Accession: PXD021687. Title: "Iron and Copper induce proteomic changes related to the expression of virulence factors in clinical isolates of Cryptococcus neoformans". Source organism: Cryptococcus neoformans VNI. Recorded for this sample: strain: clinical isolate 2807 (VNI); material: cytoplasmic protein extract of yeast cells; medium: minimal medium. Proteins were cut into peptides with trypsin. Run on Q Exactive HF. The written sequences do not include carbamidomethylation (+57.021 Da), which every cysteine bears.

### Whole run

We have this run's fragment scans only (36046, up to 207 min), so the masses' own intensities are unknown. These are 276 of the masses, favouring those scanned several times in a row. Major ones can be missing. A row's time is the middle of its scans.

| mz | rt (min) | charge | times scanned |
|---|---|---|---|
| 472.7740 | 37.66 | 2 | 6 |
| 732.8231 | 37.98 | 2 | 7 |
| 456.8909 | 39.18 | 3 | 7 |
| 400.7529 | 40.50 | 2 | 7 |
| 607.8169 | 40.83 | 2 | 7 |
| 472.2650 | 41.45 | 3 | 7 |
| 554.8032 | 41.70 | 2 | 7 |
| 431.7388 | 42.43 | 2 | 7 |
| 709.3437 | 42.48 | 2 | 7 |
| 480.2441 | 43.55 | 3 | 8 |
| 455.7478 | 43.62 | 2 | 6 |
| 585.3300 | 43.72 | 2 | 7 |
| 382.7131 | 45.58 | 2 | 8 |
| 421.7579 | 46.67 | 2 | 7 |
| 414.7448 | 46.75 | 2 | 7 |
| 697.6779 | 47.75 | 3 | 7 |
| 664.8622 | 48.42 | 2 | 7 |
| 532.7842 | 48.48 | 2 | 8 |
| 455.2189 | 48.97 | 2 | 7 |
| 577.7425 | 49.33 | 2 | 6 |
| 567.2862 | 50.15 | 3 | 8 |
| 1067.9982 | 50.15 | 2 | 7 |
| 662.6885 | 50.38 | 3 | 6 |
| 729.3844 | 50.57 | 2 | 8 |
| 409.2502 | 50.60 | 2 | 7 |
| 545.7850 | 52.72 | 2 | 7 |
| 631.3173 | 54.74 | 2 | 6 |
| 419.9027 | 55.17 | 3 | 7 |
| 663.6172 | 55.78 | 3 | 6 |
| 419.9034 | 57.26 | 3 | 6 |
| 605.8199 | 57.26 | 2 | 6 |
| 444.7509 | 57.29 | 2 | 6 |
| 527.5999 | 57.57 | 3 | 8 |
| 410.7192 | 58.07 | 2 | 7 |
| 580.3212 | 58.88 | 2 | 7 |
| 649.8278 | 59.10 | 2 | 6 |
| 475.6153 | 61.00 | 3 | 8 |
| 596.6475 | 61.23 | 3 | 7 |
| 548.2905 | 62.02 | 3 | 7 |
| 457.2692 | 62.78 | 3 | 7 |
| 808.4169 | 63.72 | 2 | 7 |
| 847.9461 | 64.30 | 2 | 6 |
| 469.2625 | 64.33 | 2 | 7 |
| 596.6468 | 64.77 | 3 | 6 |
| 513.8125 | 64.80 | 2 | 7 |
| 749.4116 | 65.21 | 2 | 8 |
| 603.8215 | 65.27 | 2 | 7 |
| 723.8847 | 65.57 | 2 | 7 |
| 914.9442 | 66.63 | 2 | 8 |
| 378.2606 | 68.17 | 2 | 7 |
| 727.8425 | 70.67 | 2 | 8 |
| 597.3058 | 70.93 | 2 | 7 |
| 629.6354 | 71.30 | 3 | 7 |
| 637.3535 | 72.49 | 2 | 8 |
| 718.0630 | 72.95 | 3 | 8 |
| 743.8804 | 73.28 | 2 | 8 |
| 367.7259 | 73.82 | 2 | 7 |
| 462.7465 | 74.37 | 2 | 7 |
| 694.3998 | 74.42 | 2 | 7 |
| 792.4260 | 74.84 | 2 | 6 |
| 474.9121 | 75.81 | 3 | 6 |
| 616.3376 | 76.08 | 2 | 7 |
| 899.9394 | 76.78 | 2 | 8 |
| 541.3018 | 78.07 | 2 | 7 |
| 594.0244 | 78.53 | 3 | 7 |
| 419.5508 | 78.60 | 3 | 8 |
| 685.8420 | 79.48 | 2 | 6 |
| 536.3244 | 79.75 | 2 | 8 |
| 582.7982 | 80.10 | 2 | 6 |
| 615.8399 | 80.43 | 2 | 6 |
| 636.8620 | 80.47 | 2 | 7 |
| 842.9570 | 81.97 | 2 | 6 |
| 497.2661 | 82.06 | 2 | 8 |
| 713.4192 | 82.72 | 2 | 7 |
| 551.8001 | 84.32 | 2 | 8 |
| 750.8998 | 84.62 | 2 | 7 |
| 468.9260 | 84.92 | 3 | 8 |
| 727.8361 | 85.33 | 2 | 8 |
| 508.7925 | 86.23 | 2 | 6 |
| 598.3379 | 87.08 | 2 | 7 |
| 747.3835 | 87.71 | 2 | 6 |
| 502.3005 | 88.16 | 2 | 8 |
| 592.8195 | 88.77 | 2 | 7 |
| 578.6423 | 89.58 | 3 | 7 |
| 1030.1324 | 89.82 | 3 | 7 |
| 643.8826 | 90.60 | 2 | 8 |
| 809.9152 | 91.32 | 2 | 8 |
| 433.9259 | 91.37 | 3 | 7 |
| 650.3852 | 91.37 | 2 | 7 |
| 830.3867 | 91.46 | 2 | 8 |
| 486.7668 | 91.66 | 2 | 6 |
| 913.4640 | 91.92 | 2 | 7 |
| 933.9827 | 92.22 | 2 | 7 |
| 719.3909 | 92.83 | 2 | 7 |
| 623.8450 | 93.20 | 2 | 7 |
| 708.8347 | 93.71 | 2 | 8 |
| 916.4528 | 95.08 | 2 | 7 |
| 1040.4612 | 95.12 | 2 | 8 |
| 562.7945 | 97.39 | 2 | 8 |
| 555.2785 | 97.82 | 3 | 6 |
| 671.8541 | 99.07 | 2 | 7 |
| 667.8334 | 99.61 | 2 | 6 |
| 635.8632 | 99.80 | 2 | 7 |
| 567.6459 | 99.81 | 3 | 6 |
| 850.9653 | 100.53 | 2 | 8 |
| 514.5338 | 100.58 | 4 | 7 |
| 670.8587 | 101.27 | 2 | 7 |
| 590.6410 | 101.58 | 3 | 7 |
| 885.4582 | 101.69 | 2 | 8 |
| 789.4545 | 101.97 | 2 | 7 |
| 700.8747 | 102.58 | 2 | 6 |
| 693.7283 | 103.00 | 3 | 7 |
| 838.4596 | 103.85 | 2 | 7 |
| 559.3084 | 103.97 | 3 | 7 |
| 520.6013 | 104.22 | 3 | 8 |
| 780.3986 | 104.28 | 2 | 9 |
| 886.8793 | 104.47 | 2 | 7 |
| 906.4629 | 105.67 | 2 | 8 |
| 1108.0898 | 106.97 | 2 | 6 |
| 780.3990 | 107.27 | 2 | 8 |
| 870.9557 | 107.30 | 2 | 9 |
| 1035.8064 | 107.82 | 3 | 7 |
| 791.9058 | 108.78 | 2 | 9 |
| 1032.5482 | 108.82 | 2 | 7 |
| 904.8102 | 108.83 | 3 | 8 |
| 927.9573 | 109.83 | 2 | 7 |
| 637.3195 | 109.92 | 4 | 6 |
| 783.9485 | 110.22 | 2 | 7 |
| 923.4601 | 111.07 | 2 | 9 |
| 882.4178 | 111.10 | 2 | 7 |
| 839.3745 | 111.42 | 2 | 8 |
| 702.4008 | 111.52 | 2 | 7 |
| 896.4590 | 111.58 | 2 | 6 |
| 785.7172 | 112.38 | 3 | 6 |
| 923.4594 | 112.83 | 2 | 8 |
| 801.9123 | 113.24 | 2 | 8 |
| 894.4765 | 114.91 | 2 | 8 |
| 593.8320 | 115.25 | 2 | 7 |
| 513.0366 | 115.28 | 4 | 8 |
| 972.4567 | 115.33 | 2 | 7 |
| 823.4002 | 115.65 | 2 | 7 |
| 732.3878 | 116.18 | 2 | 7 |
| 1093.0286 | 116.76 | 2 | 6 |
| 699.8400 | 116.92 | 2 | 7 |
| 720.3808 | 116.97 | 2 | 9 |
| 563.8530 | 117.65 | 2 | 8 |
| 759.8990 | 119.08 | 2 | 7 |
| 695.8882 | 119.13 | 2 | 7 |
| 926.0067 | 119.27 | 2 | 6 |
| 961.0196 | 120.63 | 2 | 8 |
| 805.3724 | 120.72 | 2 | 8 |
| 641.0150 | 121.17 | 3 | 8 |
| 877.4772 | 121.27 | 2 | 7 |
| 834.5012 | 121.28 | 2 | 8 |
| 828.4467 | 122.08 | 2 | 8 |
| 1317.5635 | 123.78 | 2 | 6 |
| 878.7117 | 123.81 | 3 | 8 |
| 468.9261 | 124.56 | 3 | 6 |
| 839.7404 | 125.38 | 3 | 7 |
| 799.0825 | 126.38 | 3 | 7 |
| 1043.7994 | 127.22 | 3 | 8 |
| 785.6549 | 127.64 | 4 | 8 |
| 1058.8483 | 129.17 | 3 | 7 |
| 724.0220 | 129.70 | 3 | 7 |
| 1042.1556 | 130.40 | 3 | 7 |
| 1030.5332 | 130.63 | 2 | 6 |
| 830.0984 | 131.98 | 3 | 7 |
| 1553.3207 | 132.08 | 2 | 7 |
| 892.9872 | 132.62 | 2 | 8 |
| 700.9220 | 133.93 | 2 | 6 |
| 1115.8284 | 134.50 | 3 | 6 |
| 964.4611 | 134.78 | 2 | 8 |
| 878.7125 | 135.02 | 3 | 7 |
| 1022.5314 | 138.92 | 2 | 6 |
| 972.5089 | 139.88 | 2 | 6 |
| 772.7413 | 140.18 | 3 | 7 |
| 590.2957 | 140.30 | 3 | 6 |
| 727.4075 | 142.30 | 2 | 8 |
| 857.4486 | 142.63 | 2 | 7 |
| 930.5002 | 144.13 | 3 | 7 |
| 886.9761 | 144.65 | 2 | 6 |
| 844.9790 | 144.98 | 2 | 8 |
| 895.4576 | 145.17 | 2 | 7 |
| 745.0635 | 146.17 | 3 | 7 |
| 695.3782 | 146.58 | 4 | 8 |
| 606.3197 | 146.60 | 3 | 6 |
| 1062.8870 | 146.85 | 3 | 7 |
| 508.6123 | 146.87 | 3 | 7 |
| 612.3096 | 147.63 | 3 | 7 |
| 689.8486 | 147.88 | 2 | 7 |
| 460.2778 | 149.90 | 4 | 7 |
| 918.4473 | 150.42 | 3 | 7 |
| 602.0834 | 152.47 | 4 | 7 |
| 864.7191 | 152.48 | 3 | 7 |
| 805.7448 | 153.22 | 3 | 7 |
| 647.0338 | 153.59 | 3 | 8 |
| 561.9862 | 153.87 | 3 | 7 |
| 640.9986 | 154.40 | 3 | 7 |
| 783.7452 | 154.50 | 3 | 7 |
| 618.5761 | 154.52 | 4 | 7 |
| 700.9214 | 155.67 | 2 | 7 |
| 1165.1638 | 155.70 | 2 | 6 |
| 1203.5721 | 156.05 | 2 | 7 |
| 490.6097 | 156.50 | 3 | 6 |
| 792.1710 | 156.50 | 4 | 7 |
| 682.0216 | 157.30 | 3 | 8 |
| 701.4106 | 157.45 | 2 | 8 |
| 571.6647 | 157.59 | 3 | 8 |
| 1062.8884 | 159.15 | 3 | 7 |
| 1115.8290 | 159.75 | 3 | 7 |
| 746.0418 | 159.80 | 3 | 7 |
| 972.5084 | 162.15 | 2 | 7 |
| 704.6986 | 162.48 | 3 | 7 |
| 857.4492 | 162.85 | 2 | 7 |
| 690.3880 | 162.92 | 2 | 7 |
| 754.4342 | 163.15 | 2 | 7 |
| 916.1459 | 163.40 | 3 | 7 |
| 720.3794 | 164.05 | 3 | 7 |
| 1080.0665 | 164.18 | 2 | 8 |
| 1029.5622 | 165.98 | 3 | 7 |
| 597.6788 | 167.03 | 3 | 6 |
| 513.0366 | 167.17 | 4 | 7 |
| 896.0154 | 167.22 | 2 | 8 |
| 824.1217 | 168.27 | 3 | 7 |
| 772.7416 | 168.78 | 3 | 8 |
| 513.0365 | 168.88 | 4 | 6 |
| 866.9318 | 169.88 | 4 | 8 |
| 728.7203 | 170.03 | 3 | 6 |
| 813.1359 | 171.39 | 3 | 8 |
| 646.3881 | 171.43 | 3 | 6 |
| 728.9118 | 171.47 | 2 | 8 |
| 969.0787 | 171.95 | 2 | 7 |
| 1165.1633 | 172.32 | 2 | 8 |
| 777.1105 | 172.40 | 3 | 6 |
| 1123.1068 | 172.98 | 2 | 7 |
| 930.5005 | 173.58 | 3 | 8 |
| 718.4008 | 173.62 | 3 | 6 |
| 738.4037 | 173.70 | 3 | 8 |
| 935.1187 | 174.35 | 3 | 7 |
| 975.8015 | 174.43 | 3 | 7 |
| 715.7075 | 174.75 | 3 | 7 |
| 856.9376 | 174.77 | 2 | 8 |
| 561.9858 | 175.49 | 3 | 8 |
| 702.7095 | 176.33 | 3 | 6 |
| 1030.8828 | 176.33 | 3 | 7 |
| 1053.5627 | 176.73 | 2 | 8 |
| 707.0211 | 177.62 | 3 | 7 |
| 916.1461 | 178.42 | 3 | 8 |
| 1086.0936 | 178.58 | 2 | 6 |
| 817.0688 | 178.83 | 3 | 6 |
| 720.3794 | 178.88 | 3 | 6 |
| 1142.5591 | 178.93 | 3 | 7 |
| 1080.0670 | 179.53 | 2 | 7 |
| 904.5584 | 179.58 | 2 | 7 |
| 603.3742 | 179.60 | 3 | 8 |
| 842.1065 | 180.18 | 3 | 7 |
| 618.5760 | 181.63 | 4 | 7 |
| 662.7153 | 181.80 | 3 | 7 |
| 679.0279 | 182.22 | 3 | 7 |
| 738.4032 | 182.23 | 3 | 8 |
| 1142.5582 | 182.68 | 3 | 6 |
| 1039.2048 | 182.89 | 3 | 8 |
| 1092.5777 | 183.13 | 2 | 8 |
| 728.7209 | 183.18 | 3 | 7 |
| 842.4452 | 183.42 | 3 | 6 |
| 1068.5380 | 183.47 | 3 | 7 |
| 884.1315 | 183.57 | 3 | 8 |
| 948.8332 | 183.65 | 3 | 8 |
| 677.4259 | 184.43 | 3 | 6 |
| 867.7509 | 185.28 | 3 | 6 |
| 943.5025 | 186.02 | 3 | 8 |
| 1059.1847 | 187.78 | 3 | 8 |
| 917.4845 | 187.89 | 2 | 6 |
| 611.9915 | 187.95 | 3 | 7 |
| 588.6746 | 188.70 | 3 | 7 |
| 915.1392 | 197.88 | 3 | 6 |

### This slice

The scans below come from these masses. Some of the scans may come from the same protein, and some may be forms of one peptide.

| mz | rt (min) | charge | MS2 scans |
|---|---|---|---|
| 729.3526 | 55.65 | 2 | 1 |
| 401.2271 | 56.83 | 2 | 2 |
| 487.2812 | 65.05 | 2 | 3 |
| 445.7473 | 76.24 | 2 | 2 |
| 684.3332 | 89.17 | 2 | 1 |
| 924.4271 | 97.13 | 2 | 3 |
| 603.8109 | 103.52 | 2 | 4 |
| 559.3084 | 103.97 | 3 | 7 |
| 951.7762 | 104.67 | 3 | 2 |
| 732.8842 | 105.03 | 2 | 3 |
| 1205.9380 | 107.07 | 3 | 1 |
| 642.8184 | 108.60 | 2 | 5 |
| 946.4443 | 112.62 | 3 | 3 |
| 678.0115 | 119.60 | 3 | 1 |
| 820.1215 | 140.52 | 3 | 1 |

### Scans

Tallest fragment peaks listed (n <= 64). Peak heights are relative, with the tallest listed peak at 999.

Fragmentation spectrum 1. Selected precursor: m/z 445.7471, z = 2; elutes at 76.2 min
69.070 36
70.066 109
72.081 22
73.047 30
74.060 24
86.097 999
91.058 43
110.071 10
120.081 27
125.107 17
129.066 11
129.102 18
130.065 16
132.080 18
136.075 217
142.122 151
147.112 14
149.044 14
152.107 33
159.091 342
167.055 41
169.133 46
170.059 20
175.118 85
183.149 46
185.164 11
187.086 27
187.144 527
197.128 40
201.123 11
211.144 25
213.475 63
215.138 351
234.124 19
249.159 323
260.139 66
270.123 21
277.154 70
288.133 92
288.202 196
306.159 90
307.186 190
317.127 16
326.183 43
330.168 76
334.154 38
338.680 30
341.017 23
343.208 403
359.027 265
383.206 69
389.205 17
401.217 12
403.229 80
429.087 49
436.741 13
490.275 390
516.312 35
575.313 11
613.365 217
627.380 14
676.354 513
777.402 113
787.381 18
Assignments: 175.118 is y1, 343.208 is y3, 490.275 is y4, 676.354 is y5, 338.680 is y5 2+, 777.402 is y6, 389.205 is y6 2+, 215.138 is b2, 401.217 is b3, 326.183 is y3-NH3, 330.168 is y5-NH3 2+, 197.128 is b2-H2O, 383.206 is b3-H2O, 187.144 is a2, 436.741 is p-H2O 2+, 260.139 is internal TW-CO, 270.123 is internal TW-H2O, 288.133 is internal TW, 306.159 is internal WF-CO, 334.154 is internal WF, 70.066 is Imm-P, 74.060 is Imm-T, 86.097 is Imm-L/I, 120.081 is Imm-F, 159.091 is Imm-W
Top candidate: ITWFPAR
Estimated confidence: firm
Lower-ranked matches: n/a

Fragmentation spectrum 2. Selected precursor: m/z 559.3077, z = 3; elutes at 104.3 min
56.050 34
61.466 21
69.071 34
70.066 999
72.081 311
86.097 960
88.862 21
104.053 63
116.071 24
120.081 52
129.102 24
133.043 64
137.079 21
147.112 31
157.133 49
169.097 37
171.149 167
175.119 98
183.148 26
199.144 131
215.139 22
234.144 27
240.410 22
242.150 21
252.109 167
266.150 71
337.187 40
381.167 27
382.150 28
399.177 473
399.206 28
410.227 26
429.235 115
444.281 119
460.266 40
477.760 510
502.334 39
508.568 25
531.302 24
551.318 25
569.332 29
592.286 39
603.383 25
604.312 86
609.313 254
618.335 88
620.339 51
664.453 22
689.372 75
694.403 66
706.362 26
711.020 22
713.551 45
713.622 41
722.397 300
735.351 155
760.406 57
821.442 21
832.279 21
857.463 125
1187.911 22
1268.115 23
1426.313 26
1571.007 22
Assignments: 175.119 is y1, 460.266 is y3, 531.302 is y4, 618.335 is y5, 689.372 is y6, 760.406 is y7, 857.463 is y8, 429.235 is y8 2+, 477.760 is y9 2+, 252.109 is b2, 399.177 is b3, 609.313 is b5, 722.397 is b6, 410.227 is b7 2+, 381.167 is b3-H2O, 382.150 is b3-NH3, 592.286 is b5-NH3, 694.403 is a6, 169.097 is internal PA, 266.150 is internal PPA, 337.187 is internal PPAA, 70.066 is Imm-P, 72.081 is Imm-V, 86.097 is Imm-L/I, 120.081 is Imm-F
Top candidate: NHFPLLPPAASAWVR
Estimated confidence: firm
Lower-ranked matches: n/a

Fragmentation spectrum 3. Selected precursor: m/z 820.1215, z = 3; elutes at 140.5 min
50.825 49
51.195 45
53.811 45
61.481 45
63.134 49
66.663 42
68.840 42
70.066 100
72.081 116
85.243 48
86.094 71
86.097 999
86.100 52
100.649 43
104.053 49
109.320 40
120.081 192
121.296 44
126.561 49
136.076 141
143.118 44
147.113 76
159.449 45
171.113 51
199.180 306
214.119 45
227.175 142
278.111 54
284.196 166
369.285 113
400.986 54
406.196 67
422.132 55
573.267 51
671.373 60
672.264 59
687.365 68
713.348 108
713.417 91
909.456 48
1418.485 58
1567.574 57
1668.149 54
Assignments: 147.113 is y1, 687.365 is y6, 227.175 is b2, 284.196 is b3, 671.373 is b6-H2O, 199.180 is a2, 143.118 is internal IG-CO, 171.113 is internal IG, 406.196 is internal IEY, 70.066 is Imm-P, 86.097 is Imm-L/I, 120.081 is Imm-F, 136.076 is Imm-Y
Top candidate: LIGIEYLIPEDAFIALPADEKK
Estimated confidence: tentative
Lower-ranked matches: n/a

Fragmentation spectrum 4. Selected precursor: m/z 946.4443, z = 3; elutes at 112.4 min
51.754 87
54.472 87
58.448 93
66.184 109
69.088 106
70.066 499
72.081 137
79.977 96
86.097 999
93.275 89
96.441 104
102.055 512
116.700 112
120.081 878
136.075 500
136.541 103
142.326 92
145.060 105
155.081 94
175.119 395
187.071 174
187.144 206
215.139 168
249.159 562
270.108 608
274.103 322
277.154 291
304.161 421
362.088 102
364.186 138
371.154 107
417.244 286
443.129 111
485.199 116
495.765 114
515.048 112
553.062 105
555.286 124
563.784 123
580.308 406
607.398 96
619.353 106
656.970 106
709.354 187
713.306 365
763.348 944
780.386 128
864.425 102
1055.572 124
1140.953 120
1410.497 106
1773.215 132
Assignments: 175.119 is y1, 304.161 is y2, 417.244 is y3, 580.308 is y4, 709.354 is y5, 780.386 is y6, 763.348 is y13 2+, 215.139 is b2, 619.353 is b6, 563.784 is b11 2+, 187.144 is a2, 145.060 is internal SG, 155.081 is internal GP, 187.071 is internal GE, 249.159 is internal YI-CO, 270.108 is internal PGD, 274.103 is internal SGE, 277.154 is internal YI, 371.154 is internal SGEP, 485.199 is internal PGDTN, 70.066 is Imm-P, 86.097 is Imm-L/I, 102.055 is Imm-E, 120.081 is Imm-F, 136.075 is Imm-Y
Top candidate: TLGPHLAMAFSGEPGDTNNFAEYIER
Estimated confidence: good
Lower-ranked matches: n/a

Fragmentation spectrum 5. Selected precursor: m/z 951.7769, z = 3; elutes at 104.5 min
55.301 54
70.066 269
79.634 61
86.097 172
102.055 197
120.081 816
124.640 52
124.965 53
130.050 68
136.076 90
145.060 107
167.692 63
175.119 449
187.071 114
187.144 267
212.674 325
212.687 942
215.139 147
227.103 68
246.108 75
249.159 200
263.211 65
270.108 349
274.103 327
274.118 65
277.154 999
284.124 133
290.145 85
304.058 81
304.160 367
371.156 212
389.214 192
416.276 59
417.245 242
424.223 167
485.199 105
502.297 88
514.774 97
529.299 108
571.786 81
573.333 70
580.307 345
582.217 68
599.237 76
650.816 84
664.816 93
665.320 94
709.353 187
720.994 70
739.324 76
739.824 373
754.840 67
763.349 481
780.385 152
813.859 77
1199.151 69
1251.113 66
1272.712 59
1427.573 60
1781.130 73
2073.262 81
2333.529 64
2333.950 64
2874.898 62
Relative to scan 4, the neutral mass is about 16.00 Da heavier. The peaks in common include scan 4's b2, y1, y2, y3, y4, y5, y6 and y13 2+. Moved by the same mass, divided by the ion's charge: that scan's b11 2+ to 571.786.
Assignments: 175.119 is y1, 304.160 is y2, 417.245 is y3, 580.307 is y4, 709.353 is y5, 780.385 is y6, 763.349 is y13 2+, 215.139 is b2, 571.786 is b11 2+, 664.816 is b13 2+, 754.840 is y13-NH3 2+, 187.144 is a2, 270.108 is internal PGD, 274.103 is internal SGE, 284.124 is internal GEP, 371.156 is internal SGEP, 485.199 is internal PGDTN, 599.237 is internal PGDTNN, 70.066 is Imm-P, 86.097 is Imm-L/I, 102.055 is Imm-E, 120.081 is Imm-F, 136.076 is Imm-Y, 665.320 is b13 2+ 13C
Top candidate: TLGPHLAM[Oxidation]AFSGEPGDTNNFAEYIER
Estimated confidence: good
Lower-ranked matches: n/a
Probably co-isolated: LYFPADCSQMDAIVDR/2 at m/z 950.93, with 277.154 is b2, 290.145 is y2, 389.214 is y3, 424.223 is b3, 502.297 is y4, 573.333 is y5

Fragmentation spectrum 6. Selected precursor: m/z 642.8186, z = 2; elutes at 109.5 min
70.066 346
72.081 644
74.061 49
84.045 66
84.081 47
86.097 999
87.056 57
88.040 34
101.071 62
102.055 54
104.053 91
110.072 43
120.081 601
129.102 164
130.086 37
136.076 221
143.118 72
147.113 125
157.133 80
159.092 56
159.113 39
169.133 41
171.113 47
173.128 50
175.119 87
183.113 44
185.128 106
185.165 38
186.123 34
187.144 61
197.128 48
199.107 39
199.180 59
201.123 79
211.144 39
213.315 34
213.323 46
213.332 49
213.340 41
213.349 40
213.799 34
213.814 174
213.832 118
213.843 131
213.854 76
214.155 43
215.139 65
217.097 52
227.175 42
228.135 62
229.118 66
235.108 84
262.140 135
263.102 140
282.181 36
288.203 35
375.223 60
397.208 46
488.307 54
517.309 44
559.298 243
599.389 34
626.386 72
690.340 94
Assignments: 147.113 is y1, 262.140 is y2, 375.223 is y3, 488.307 is y4, 263.102 is b2, 129.102 is y1-H2O, 130.086 is y1-NH3, 235.108 is a2, 84.081 is Imm-K-NH3, 86.097 is Imm-L/I, 87.056 is Imm-N, 88.040 is Imm-D, 120.081 is Imm-F
Top candidate: FDFNCILIDK
Estimated confidence: firm
Lower-ranked matches: n/a

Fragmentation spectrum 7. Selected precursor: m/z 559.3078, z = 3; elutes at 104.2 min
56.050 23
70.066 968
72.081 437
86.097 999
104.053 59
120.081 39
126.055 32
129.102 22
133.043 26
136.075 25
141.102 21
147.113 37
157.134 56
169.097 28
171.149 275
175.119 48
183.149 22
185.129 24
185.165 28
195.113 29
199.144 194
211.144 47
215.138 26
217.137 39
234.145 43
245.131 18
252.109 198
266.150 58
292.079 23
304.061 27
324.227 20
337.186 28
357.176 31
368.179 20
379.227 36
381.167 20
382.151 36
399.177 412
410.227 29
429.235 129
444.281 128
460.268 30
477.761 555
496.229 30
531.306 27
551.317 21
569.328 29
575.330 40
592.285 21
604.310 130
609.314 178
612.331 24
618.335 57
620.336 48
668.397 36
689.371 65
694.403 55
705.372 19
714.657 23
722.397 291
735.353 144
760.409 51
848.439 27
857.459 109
The same precursor as scan 2 and at about the same time. Recurring here: scan 2's y3, y4, y5, y6, y7, y8, y8 2+ and y9 2+.
Assignments: 175.119 is y1, 460.268 is y3, 531.306 is y4, 618.335 is y5, 689.371 is y6, 760.409 is y7, 857.459 is y8, 429.235 is y8 2+, 477.761 is y9 2+, 252.109 is b2, 399.177 is b3, 496.229 is b4, 609.314 is b5, 722.397 is b6, 410.227 is b7 2+, 381.167 is b3-H2O, 382.151 is b3-NH3, 592.285 is b5-NH3, 705.372 is b6-NH3, 694.403 is a6, 141.102 is internal PA-CO, 169.097 is internal PA, 183.149 is internal PL-CO, 195.113 is internal PP, 211.144 is internal PL, 266.150 is internal PPA, 324.227 is internal PLL, 337.186 is internal PPAA, 70.066 is Imm-P, 72.081 is Imm-V, 86.097 is Imm-L/I, 120.081 is Imm-F
Top candidate: NHFPLLPPAASAWVR
Estimated confidence: firm
Lower-ranked matches: n/a
Probably co-isolated: VVITSSVAAIMCPISK/3 at m/z 559.31, with 147.113 is y1, 199.144 is b2, 234.145 is y2, 444.281 is y4, 604.310 is y5, 735.353 is y6, 848.439 is y7

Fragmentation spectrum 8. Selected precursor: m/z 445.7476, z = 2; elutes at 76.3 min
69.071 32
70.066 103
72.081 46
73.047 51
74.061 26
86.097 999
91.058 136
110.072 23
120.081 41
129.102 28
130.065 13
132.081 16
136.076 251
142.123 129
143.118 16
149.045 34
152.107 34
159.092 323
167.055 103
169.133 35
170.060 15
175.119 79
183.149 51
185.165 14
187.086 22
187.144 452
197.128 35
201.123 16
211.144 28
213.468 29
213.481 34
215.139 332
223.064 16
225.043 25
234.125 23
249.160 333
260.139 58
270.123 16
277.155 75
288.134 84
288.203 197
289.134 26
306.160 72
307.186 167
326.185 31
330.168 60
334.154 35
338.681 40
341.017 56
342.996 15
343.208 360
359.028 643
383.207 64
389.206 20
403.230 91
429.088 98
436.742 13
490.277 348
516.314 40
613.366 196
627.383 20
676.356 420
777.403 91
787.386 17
Same precursor as scan 1 and at about the same time. Shared peaks include that scan's b2, y1, y3, y4, y5, y5 2+, y6 and y6 2+.
Assignments: 175.119 is y1, 343.208 is y3, 490.277 is y4, 676.356 is y5, 338.681 is y5 2+, 777.403 is y6, 389.206 is y6 2+, 215.139 is b2, 326.185 is y3-NH3, 330.168 is y5-NH3 2+, 197.128 is b2-H2O, 383.207 is b3-H2O, 187.144 is a2, 436.742 is p-H2O 2+, 260.139 is internal TW-CO, 270.123 is internal TW-H2O, 288.134 is internal TW, 306.160 is internal WF-CO, 334.154 is internal WF, 70.066 is Imm-P, 74.061 is Imm-T, 86.097 is Imm-L/I, 120.081 is Imm-F, 159.092 is Imm-W
Top candidate: ITWFPAR
Estimated confidence: good
Lower-ranked matches: n/a

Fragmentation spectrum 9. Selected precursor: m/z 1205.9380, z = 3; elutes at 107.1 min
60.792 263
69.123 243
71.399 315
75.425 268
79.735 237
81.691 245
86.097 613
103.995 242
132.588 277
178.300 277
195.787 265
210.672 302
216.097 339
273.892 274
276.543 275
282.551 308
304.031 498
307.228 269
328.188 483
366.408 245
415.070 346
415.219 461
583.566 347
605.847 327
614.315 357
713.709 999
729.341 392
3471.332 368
Assignments: 328.188 is b3, 415.219 is b4, 614.315 is b6, 729.341 is b7, 86.097 is Imm-L/I
Top candidate: VDLSQADPIANIQEHPQETQVEAPHPPIEVGVSA
Estimated confidence: tentative
Lower-ranked matches: n/a

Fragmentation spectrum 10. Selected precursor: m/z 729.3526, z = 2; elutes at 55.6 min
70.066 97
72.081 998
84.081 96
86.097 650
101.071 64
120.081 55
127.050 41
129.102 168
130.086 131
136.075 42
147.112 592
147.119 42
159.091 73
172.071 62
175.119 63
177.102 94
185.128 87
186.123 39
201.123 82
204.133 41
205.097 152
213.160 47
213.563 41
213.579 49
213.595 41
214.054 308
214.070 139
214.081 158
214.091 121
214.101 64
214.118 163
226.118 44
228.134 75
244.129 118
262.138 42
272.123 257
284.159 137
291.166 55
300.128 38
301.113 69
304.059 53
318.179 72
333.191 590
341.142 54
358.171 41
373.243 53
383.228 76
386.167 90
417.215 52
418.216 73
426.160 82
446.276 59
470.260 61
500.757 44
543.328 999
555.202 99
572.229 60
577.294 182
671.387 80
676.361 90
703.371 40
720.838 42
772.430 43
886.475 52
Assignments: 147.112 is y1, 333.191 is y2, 446.276 is y3, 543.328 is y4, 671.387 is y5, 772.430 is y6, 886.475 is y7, 272.123 is b3, 386.167 is b4, 572.229 is b6, 129.102 is y1-H2O, 130.086 is y1-NH3, 426.160 is b5-NH3, 555.202 is b6-NH3, 244.129 is a3, 358.171 is a4, 720.838 is p-NH3 2+, 172.071 is internal NG, 186.123 is internal VN-CO, 214.118 is internal VN, 226.118 is internal QP, 301.113 is internal NGE, 70.066 is Imm-P, 72.081 is Imm-V, 84.081 is Imm-K-NH3, 86.097 is Imm-L/I, 101.071 is Imm-Q, 159.091 is Imm-W
Top candidate: GDVNGENTQPIWK
Estimated confidence: firm
Lower-ranked matches: n/a
Probably co-isolated: GFINGQYVGTQSGK/2 at m/z 728.37, with 204.133 is y2, 205.097 is b2, 291.166 is y3, 318.179 is b3, 577.294 is y6, 676.361 is y7

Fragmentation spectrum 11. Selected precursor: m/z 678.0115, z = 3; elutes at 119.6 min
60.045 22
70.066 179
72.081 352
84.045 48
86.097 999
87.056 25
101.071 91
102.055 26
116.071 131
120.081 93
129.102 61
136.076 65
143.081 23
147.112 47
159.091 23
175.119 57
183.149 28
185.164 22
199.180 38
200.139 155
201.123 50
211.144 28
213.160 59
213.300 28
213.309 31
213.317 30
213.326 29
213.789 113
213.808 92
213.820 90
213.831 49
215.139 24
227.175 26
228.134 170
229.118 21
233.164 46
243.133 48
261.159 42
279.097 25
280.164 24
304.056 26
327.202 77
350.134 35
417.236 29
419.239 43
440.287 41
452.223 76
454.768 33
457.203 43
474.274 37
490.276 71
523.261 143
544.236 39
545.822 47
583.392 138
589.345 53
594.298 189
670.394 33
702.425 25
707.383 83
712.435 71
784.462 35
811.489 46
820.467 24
Assignments: no ion series assigned
Top candidate: unidentified

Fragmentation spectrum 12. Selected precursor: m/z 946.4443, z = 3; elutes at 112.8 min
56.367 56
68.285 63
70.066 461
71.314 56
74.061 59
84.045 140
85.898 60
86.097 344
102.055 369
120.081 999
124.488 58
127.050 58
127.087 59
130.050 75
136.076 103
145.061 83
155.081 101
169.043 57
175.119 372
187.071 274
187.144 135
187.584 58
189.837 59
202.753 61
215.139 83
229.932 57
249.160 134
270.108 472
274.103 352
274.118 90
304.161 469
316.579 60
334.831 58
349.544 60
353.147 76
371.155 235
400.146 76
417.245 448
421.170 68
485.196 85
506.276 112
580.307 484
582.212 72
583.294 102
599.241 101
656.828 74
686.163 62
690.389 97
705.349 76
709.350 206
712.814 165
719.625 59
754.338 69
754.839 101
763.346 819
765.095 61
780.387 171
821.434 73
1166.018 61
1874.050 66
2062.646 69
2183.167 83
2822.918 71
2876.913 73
The same precursor as scan 4 and at about the same time. The peaks in common include scan 4's b2, y1, y2, y3, y4, y5, y6 and y13 2+.
Assignments: 175.119 is y1, 304.161 is y2, 417.245 is y3, 580.307 is y4, 709.350 is y5, 780.387 is y6, 763.346 is y13 2+, 215.139 is b2, 506.276 is b5, 690.389 is b7, 821.434 is b8, 705.349 is b14 2+, 754.338 is y13-H2O 2+, 754.839 is y13-NH3 2+, 583.294 is b12-H2O 2+, 74.061 is a1, 187.144 is a2, 127.050 is internal SG-H2O, 127.087 is internal GP-CO, 145.061 is internal SG, 155.081 is internal GP, 187.071 is internal GE, 270.108 is internal PGD, 274.103 is internal SGE, 371.155 is internal SGEP, 421.170 is internal FSGE, 485.196 is internal PGDTN, 599.241 is internal PGDTNN, 70.066 is Imm-P, 84.045 is Imm-E-H2O, 86.097 is Imm-L/I, 102.055 is Imm-E, 120.081 is Imm-F, 136.076 is Imm-Y
Top candidate: TLGPHLAMAFSGEPGDTNNFAEYIER
Estimated confidence: good
Lower-ranked matches: n/a

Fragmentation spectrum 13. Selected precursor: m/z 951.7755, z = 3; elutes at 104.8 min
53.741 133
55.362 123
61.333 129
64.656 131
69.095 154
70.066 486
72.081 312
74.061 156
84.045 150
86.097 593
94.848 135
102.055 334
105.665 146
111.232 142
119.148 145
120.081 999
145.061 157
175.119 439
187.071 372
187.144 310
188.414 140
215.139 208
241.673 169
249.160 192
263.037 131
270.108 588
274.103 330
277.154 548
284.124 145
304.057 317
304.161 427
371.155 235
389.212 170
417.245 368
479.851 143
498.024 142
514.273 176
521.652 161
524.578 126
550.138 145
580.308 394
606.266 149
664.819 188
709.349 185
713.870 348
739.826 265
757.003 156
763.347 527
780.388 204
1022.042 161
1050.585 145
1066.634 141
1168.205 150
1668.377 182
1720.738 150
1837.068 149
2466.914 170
Same precursor as scan 5 and at about the same time. The peaks in common include scan 5's b13 2+, y1, y2, y3, y4, y5, y6 and y13 2+.
Assignments: 175.119 is y1, 304.161 is y2, 417.245 is y3, 580.308 is y4, 709.349 is y5, 780.388 is y6, 763.347 is y13 2+, 215.139 is b2, 664.819 is b13 2+, 74.061 is a1, 187.144 is a2, 270.108 is internal PGD, 274.103 is internal SGE, 284.124 is internal GEP, 371.155 is internal SGEP, 70.066 is Imm-P, 84.045 is Imm-E-H2O, 86.097 is Imm-L/I, 102.055 is Imm-E, 120.081 is Imm-F
Top candidate: TLGPHLAM[Oxidation]AFSGEPGDTNNFAEYIER
Estimated confidence: good
Lower-ranked matches: n/a

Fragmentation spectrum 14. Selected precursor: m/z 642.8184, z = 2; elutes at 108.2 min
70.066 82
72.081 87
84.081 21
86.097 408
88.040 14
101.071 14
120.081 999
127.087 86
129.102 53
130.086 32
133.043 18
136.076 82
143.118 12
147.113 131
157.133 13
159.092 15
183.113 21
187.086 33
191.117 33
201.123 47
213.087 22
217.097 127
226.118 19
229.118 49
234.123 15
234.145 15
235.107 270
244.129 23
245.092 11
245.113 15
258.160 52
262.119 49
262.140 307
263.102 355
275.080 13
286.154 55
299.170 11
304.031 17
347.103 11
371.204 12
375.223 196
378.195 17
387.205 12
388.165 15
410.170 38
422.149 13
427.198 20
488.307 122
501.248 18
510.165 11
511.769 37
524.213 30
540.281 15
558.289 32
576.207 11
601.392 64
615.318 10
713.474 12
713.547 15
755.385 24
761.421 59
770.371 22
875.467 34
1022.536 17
The same precursor as scan 6. Recurring here: scan 6's b2, y1, y2, y3 and y4.
Assignments: 147.113 is y1, 262.140 is y2, 375.223 is y3, 488.307 is y4, 601.392 is y5, 761.421 is y6, 875.467 is y7, 1022.536 is y8, 511.769 is y8 2+, 263.102 is b2, 410.170 is b3, 524.213 is b4, 129.102 is y1-H2O, 130.086 is y1-NH3, 244.129 is y2-H2O, 245.113 is y2-NH3, 245.092 is b2-H2O, 235.107 is a2, 201.123 is internal ID-CO, 229.118 is internal ID, 234.123 is internal FN-CO, 262.119 is internal FN, 275.080 is internal NC, 387.205 is internal CIL, 388.165 is internal NCI, 422.149 is internal FNC, 501.248 is internal NCIL, 84.081 is Imm-K-NH3, 86.097 is Imm-L/I, 88.040 is Imm-D, 120.081 is Imm-F, 133.043 is Imm-C(cam)
Top candidate: FDFNCILIDK
Estimated confidence: firm
Lower-ranked matches: n/a

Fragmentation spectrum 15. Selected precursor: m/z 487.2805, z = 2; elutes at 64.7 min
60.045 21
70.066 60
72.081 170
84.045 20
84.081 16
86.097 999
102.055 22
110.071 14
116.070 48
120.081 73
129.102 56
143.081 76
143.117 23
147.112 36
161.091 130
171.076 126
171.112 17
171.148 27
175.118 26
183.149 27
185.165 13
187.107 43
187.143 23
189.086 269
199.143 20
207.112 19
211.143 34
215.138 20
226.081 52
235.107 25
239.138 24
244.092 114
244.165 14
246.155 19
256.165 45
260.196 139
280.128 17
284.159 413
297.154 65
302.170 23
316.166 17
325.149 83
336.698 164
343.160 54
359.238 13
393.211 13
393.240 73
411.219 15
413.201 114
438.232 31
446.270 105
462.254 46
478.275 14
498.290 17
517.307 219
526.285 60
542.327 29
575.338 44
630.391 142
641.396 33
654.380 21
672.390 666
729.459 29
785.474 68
Assignments: 147.112 is y1, 260.196 is y2, 462.254 is y4, 575.338 is y5, 672.390 is y6, 336.698 is y6 2+, 785.474 is y7, 393.240 is y7 2+, 189.086 is b2, 302.170 is b3, 129.102 is y1-H2O, 654.380 is y6-H2O, 171.076 is b2-H2O, 284.159 is b3-H2O, 60.045 is a1, 161.091 is a2, 478.275 is p-H2O 2+, 183.149 is internal LP-CO, 187.143 is internal TL-CO, 211.143 is internal LP, 215.138 is internal TL, 413.201 is internal PLSD, 526.285 is internal PLSDL, 70.066 is Imm-P, 84.081 is Imm-K-NH3, 86.097 is Imm-L/I
Top candidate: STLPLSDLK
Estimated confidence: firm
Lower-ranked matches: n/a
Probably co-isolated: ENVLASIAR/2 at m/z 486.78, with 175.118 is y1, 244.092 is b2, 246.155 is y2, 343.160 is b3, 359.238 is y3, 446.270 is y4, 517.307 is y5, 630.391 is y6, 729.459 is y7

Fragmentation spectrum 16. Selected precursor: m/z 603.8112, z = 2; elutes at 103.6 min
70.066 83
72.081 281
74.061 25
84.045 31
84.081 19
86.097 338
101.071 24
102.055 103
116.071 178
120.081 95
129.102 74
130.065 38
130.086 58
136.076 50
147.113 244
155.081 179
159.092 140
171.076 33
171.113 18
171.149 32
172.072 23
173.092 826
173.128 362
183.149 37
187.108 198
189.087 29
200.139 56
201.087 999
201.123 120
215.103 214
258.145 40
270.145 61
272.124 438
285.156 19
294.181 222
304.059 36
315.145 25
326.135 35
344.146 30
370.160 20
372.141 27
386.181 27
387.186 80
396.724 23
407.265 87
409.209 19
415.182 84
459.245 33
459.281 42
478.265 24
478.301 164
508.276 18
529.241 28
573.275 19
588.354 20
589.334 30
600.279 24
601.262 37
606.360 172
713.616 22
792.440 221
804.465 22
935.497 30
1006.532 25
Assignments: no ion series assigned
Top candidate: not identified

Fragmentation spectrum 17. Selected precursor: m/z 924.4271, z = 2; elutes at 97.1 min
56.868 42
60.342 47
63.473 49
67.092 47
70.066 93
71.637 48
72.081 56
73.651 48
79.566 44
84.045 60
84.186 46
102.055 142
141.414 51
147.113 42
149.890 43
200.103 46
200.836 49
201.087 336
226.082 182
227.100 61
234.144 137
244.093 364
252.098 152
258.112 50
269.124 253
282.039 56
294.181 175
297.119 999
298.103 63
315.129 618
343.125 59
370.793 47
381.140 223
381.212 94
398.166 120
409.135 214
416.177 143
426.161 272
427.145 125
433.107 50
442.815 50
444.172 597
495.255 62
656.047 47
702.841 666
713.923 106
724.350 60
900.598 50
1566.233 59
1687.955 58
Assignments: 147.113 is y1, 234.144 is y2, 381.212 is y3, 495.255 is y4, 702.841 is y12 2+, 244.093 is b2, 315.129 is b3, 444.172 is b4, 226.082 is b2-H2O, 297.119 is b3-H2O, 298.103 is b3-NH3, 426.161 is b4-H2O, 427.145 is b4-NH3, 102.055 is a1, 416.177 is a4, 201.087 is internal AE, 227.100 is internal EP, 294.181 is internal PPV, 70.066 is Imm-P, 72.081 is Imm-V, 84.045 is Imm-E-H2O
Top candidate: ENAEPPVSDIDWNFSK
Estimated confidence: good
Lower-ranked matches: n/a

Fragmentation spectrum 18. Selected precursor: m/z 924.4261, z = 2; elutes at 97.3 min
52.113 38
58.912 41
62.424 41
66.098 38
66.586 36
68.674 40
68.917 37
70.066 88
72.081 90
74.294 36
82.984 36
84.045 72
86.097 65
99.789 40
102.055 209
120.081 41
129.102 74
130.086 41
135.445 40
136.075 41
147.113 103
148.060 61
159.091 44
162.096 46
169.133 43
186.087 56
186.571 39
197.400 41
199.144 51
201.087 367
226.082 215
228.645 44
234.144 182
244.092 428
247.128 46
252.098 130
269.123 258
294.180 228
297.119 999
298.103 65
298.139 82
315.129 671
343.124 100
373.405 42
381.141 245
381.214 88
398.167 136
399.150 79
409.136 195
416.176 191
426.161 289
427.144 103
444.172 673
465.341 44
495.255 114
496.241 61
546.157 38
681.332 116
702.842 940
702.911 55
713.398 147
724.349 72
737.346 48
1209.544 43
Same precursor as scan 17 and at about the same time. The peaks in common include that scan's b2, b3, b4, y1, y2, y3, y4 and y12 2+.
Assignments: 147.113 is y1, 234.144 is y2, 381.214 is y3, 495.255 is y4, 681.332 is y5, 702.842 is y12 2+, 244.092 is b2, 315.129 is b3, 444.172 is b4, 737.346 is b7, 129.102 is y1-H2O, 130.086 is y1-NH3, 226.082 is b2-H2O, 297.119 is b3-H2O, 298.103 is b3-NH3, 426.161 is b4-H2O, 427.144 is b4-NH3, 102.055 is a1, 416.176 is a4, 186.087 is internal NA, 201.087 is internal AE, 294.180 is internal PPV, 298.139 is internal AEP, 496.241 is internal PPVSD, 70.066 is Imm-P, 72.081 is Imm-V, 84.045 is Imm-E-H2O, 86.097 is Imm-L/I, 120.081 is Imm-F, 159.091 is Imm-W
Top candidate: ENAEPPVSDIDWNFSK
Estimated confidence: firm
Lower-ranked matches: n/a

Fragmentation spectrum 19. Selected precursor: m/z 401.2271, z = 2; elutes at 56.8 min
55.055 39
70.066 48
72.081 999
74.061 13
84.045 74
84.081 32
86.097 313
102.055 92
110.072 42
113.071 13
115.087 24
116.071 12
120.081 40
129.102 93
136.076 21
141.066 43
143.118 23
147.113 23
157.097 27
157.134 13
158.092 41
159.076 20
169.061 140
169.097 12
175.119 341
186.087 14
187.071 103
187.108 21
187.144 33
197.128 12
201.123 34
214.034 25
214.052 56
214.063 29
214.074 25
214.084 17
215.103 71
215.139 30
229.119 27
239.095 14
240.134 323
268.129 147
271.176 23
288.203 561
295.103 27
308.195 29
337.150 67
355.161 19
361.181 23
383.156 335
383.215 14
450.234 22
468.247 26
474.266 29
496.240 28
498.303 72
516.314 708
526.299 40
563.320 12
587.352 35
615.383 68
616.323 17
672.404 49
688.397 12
Assignments: 175.119 is y1, 288.203 is y2, 516.314 is y4, 615.383 is y5, 308.195 is y5 2+, 672.404 is y6, 187.071 is b2, 158.092 is y1-NH3, 271.176 is y2-NH3, 498.303 is y4-H2O, 169.061 is b2-H2O, 268.129 is b3-H2O, 383.156 is b4-H2O, 496.240 is b5-H2O, 102.055 is a1, 159.076 is a2, 129.102 is internal GV-CO, 157.097 is internal GV, 187.108 is internal VD-CO, 201.123 is internal DL-CO, 215.103 is internal VD, 229.119 is internal DL, 72.081 is Imm-V, 84.045 is Imm-E-H2O, 86.097 is Imm-L/I
Top candidate: EGVDLLR
Estimated confidence: firm
Lower-ranked matches: n/a

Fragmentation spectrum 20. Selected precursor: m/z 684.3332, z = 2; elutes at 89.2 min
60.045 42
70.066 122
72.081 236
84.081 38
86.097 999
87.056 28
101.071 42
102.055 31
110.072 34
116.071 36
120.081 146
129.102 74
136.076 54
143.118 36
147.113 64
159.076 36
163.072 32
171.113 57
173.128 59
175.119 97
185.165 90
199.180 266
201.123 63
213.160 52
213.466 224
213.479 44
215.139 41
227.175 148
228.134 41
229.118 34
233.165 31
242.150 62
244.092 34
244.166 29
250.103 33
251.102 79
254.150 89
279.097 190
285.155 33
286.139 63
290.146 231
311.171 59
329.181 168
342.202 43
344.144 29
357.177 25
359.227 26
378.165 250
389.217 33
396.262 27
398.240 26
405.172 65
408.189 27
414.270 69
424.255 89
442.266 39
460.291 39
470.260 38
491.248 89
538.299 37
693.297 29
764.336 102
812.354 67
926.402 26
Assignments: 175.119 is y1, 693.297 is y7, 764.336 is y8, 279.097 is b2, 378.165 is b3, 491.248 is b4, 251.102 is a2, 60.045 is Imm-S, 72.081 is Imm-V, 86.097 is Imm-L/I, 136.076 is Imm-Y
Top candidate: DYVILASDMGAGR
Estimated confidence: firm
Lower-ranked matches: n/a

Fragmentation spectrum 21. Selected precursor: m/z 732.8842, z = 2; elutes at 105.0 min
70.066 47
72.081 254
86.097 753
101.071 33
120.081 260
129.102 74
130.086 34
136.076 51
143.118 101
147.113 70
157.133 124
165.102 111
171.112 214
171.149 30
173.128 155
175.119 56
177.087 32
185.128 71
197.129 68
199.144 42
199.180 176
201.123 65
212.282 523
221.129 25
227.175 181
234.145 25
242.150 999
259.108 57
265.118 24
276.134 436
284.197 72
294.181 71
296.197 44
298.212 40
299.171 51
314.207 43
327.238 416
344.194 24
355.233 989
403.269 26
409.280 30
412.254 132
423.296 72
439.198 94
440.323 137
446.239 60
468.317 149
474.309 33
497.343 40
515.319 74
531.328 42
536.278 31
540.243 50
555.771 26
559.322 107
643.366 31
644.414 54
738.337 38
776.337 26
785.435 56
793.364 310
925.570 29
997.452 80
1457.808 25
Assignments: 147.113 is y1, 294.181 is y2, 536.278 is y4, 793.364 is y6, 997.452 is y8, 555.771 is y9 2+, 171.112 is b2, 242.150 is b3, 355.233 is b4, 468.317 is b5, 129.102 is y1-H2O, 130.086 is y1-NH3, 776.337 is y6-NH3, 143.118 is a2, 327.238 is a4, 440.323 is a5, 157.133 is internal LA-CO, 185.128 is internal LA, 199.180 is internal II-CO, 227.175 is internal II, 284.197 is internal IIG, 298.212 is internal LAI, 70.066 is Imm-P, 86.097 is Imm-L/I, 101.071 is Imm-Q, 120.081 is Imm-F
Top candidate: GLAIIGFPCNQFK
Estimated confidence: firm
Lower-ranked matches: n/a
Probably co-isolated: FQYTPISLPALSK/2 at m/z 732.91, with 234.145 is y2, 276.134 is b2, 439.198 is b3, 515.319 is y5, 540.243 is b4, 925.570 is y9

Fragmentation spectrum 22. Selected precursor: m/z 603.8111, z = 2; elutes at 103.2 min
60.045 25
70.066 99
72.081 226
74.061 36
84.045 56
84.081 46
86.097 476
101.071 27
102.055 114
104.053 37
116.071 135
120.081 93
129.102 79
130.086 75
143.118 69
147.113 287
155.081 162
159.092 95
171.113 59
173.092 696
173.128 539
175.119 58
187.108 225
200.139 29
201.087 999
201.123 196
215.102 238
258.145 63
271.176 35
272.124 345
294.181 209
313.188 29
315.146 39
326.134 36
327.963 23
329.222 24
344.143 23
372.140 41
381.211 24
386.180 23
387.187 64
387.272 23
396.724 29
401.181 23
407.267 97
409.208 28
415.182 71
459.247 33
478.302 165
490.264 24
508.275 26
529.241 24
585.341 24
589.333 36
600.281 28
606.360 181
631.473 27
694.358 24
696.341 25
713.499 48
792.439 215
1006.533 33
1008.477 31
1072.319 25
Assignments: no ion series assigned
Top candidate: unassigned
Some peaks fit a peptide that may have been co-isolated: SLGADAWVDFK/2 at m/z 604.80, with 147.113 is y1, 201.123 is b2, 258.145 is b3, 294.181 is y2, 409.208 is y3, 508.275 is y4, 694.358 is y5, 1008.477 is y9

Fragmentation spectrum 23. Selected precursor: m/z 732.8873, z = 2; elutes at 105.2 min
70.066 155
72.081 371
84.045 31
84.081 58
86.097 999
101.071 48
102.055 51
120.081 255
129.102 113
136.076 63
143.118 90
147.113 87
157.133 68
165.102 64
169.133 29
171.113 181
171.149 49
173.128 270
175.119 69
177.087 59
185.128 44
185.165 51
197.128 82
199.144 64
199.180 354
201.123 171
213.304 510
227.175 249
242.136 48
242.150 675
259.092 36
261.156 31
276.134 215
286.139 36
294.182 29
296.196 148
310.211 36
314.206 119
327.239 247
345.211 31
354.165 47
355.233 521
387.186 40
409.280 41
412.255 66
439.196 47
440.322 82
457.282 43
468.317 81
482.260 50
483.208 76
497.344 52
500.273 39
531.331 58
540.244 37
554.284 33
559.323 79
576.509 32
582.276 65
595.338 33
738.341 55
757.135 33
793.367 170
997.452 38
Same precursor as scan 21 and at about the same time. Shared peaks include that scan's b2, b3, b4, b5, y1, y2, y6 and y8.
Assignments: 147.113 is y1, 294.182 is y2, 793.367 is y6, 997.452 is y8, 171.113 is b2, 242.150 is b3, 355.233 is b4, 468.317 is b5, 129.102 is y1-H2O, 143.118 is a2, 327.239 is a4, 440.322 is a5, 157.133 is internal LA-CO, 185.128 is internal LA, 199.180 is internal II-CO, 227.175 is internal II, 276.134 is internal QF, 70.066 is Imm-P, 84.045 is Imm-Q-NH3, 84.081 is Imm-K-NH3, 86.097 is Imm-L/I, 101.071 is Imm-Q, 120.081 is Imm-F
Top candidate: GLAIIGFPCNQFK
Estimated confidence: firm
Lower-ranked matches: n/a

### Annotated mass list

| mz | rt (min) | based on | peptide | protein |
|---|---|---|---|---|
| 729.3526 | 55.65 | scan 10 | GDVNGENTQPIWK | Glutathione peroxidase (J9VVN8) |
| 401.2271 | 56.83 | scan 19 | EGVDLLR | Proteasome subunit beta (J9VQ27) |
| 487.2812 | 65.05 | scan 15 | STLPLSDLK | Glutathione peroxidase (J9VVN8) |
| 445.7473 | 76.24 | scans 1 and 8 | ITWFPAR | Glutathione peroxidase (J9VVN8) |
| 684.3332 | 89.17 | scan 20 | DYVILASDMGAGR | Proteasome subunit beta (J9VQ27) |
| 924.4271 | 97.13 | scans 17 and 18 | ENAEPPVSDIDWNFSK | Glutathione peroxidase (J9VVN8) |
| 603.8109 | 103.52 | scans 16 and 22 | unknown | - |
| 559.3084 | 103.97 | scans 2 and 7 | NHFPLLPPAASAWVR | Proteasome subunit beta (J9VQ27) |
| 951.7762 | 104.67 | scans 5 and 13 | TLGPHLAM[Oxidation]AFSGEPGDTNNFAEYIER | Proteasome subunit beta (J9VQ27) |
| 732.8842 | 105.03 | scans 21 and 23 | GLAIIGFPCNQFK | Glutathione peroxidase (J9VVN8) |
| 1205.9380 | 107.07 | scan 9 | VDLSQADPIANIQEHPQETQVEAPHPPIEVGVSA (uncertain) | Proteasome subunit beta (J9VQ27), if the peptide is right |
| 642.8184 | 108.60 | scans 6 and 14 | FDFNCILIDK | Proteasome subunit beta (J9VQ27) |
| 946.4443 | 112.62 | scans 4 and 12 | TLGPHLAMAFSGEPGDTNNFAEYIER | Proteasome subunit beta (J9VQ27) |
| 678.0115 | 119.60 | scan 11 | unknown | - |
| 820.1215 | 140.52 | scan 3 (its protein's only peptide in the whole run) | LIGIEYLIPEDAFIALPADEKK (uncertain) | DUF1264-domain-containing protein (J9VD36), if the peptide is right (rests on one peptide) |

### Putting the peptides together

- Scans 1, 8, 10, 15, 17, 18, 21 and 23: 5 peptides of Glutathione peroxidase (CNAG_06287, J9VVN8). These scans cover residues 14-22, 55-67, 95-107, 111-126 and 134-140 of its 151 residues.
- Scans 2, 4, 5, 6, 7, 12, 13, 14, 19 and 20: 5 peptides of Proteasome subunit beta (CNAG_02886, J9VQ27). These scans cover residues 11-23, 37-62, 71-85, 156-162 and 176-185 of its 224 residues. Scan 9 may belong here too.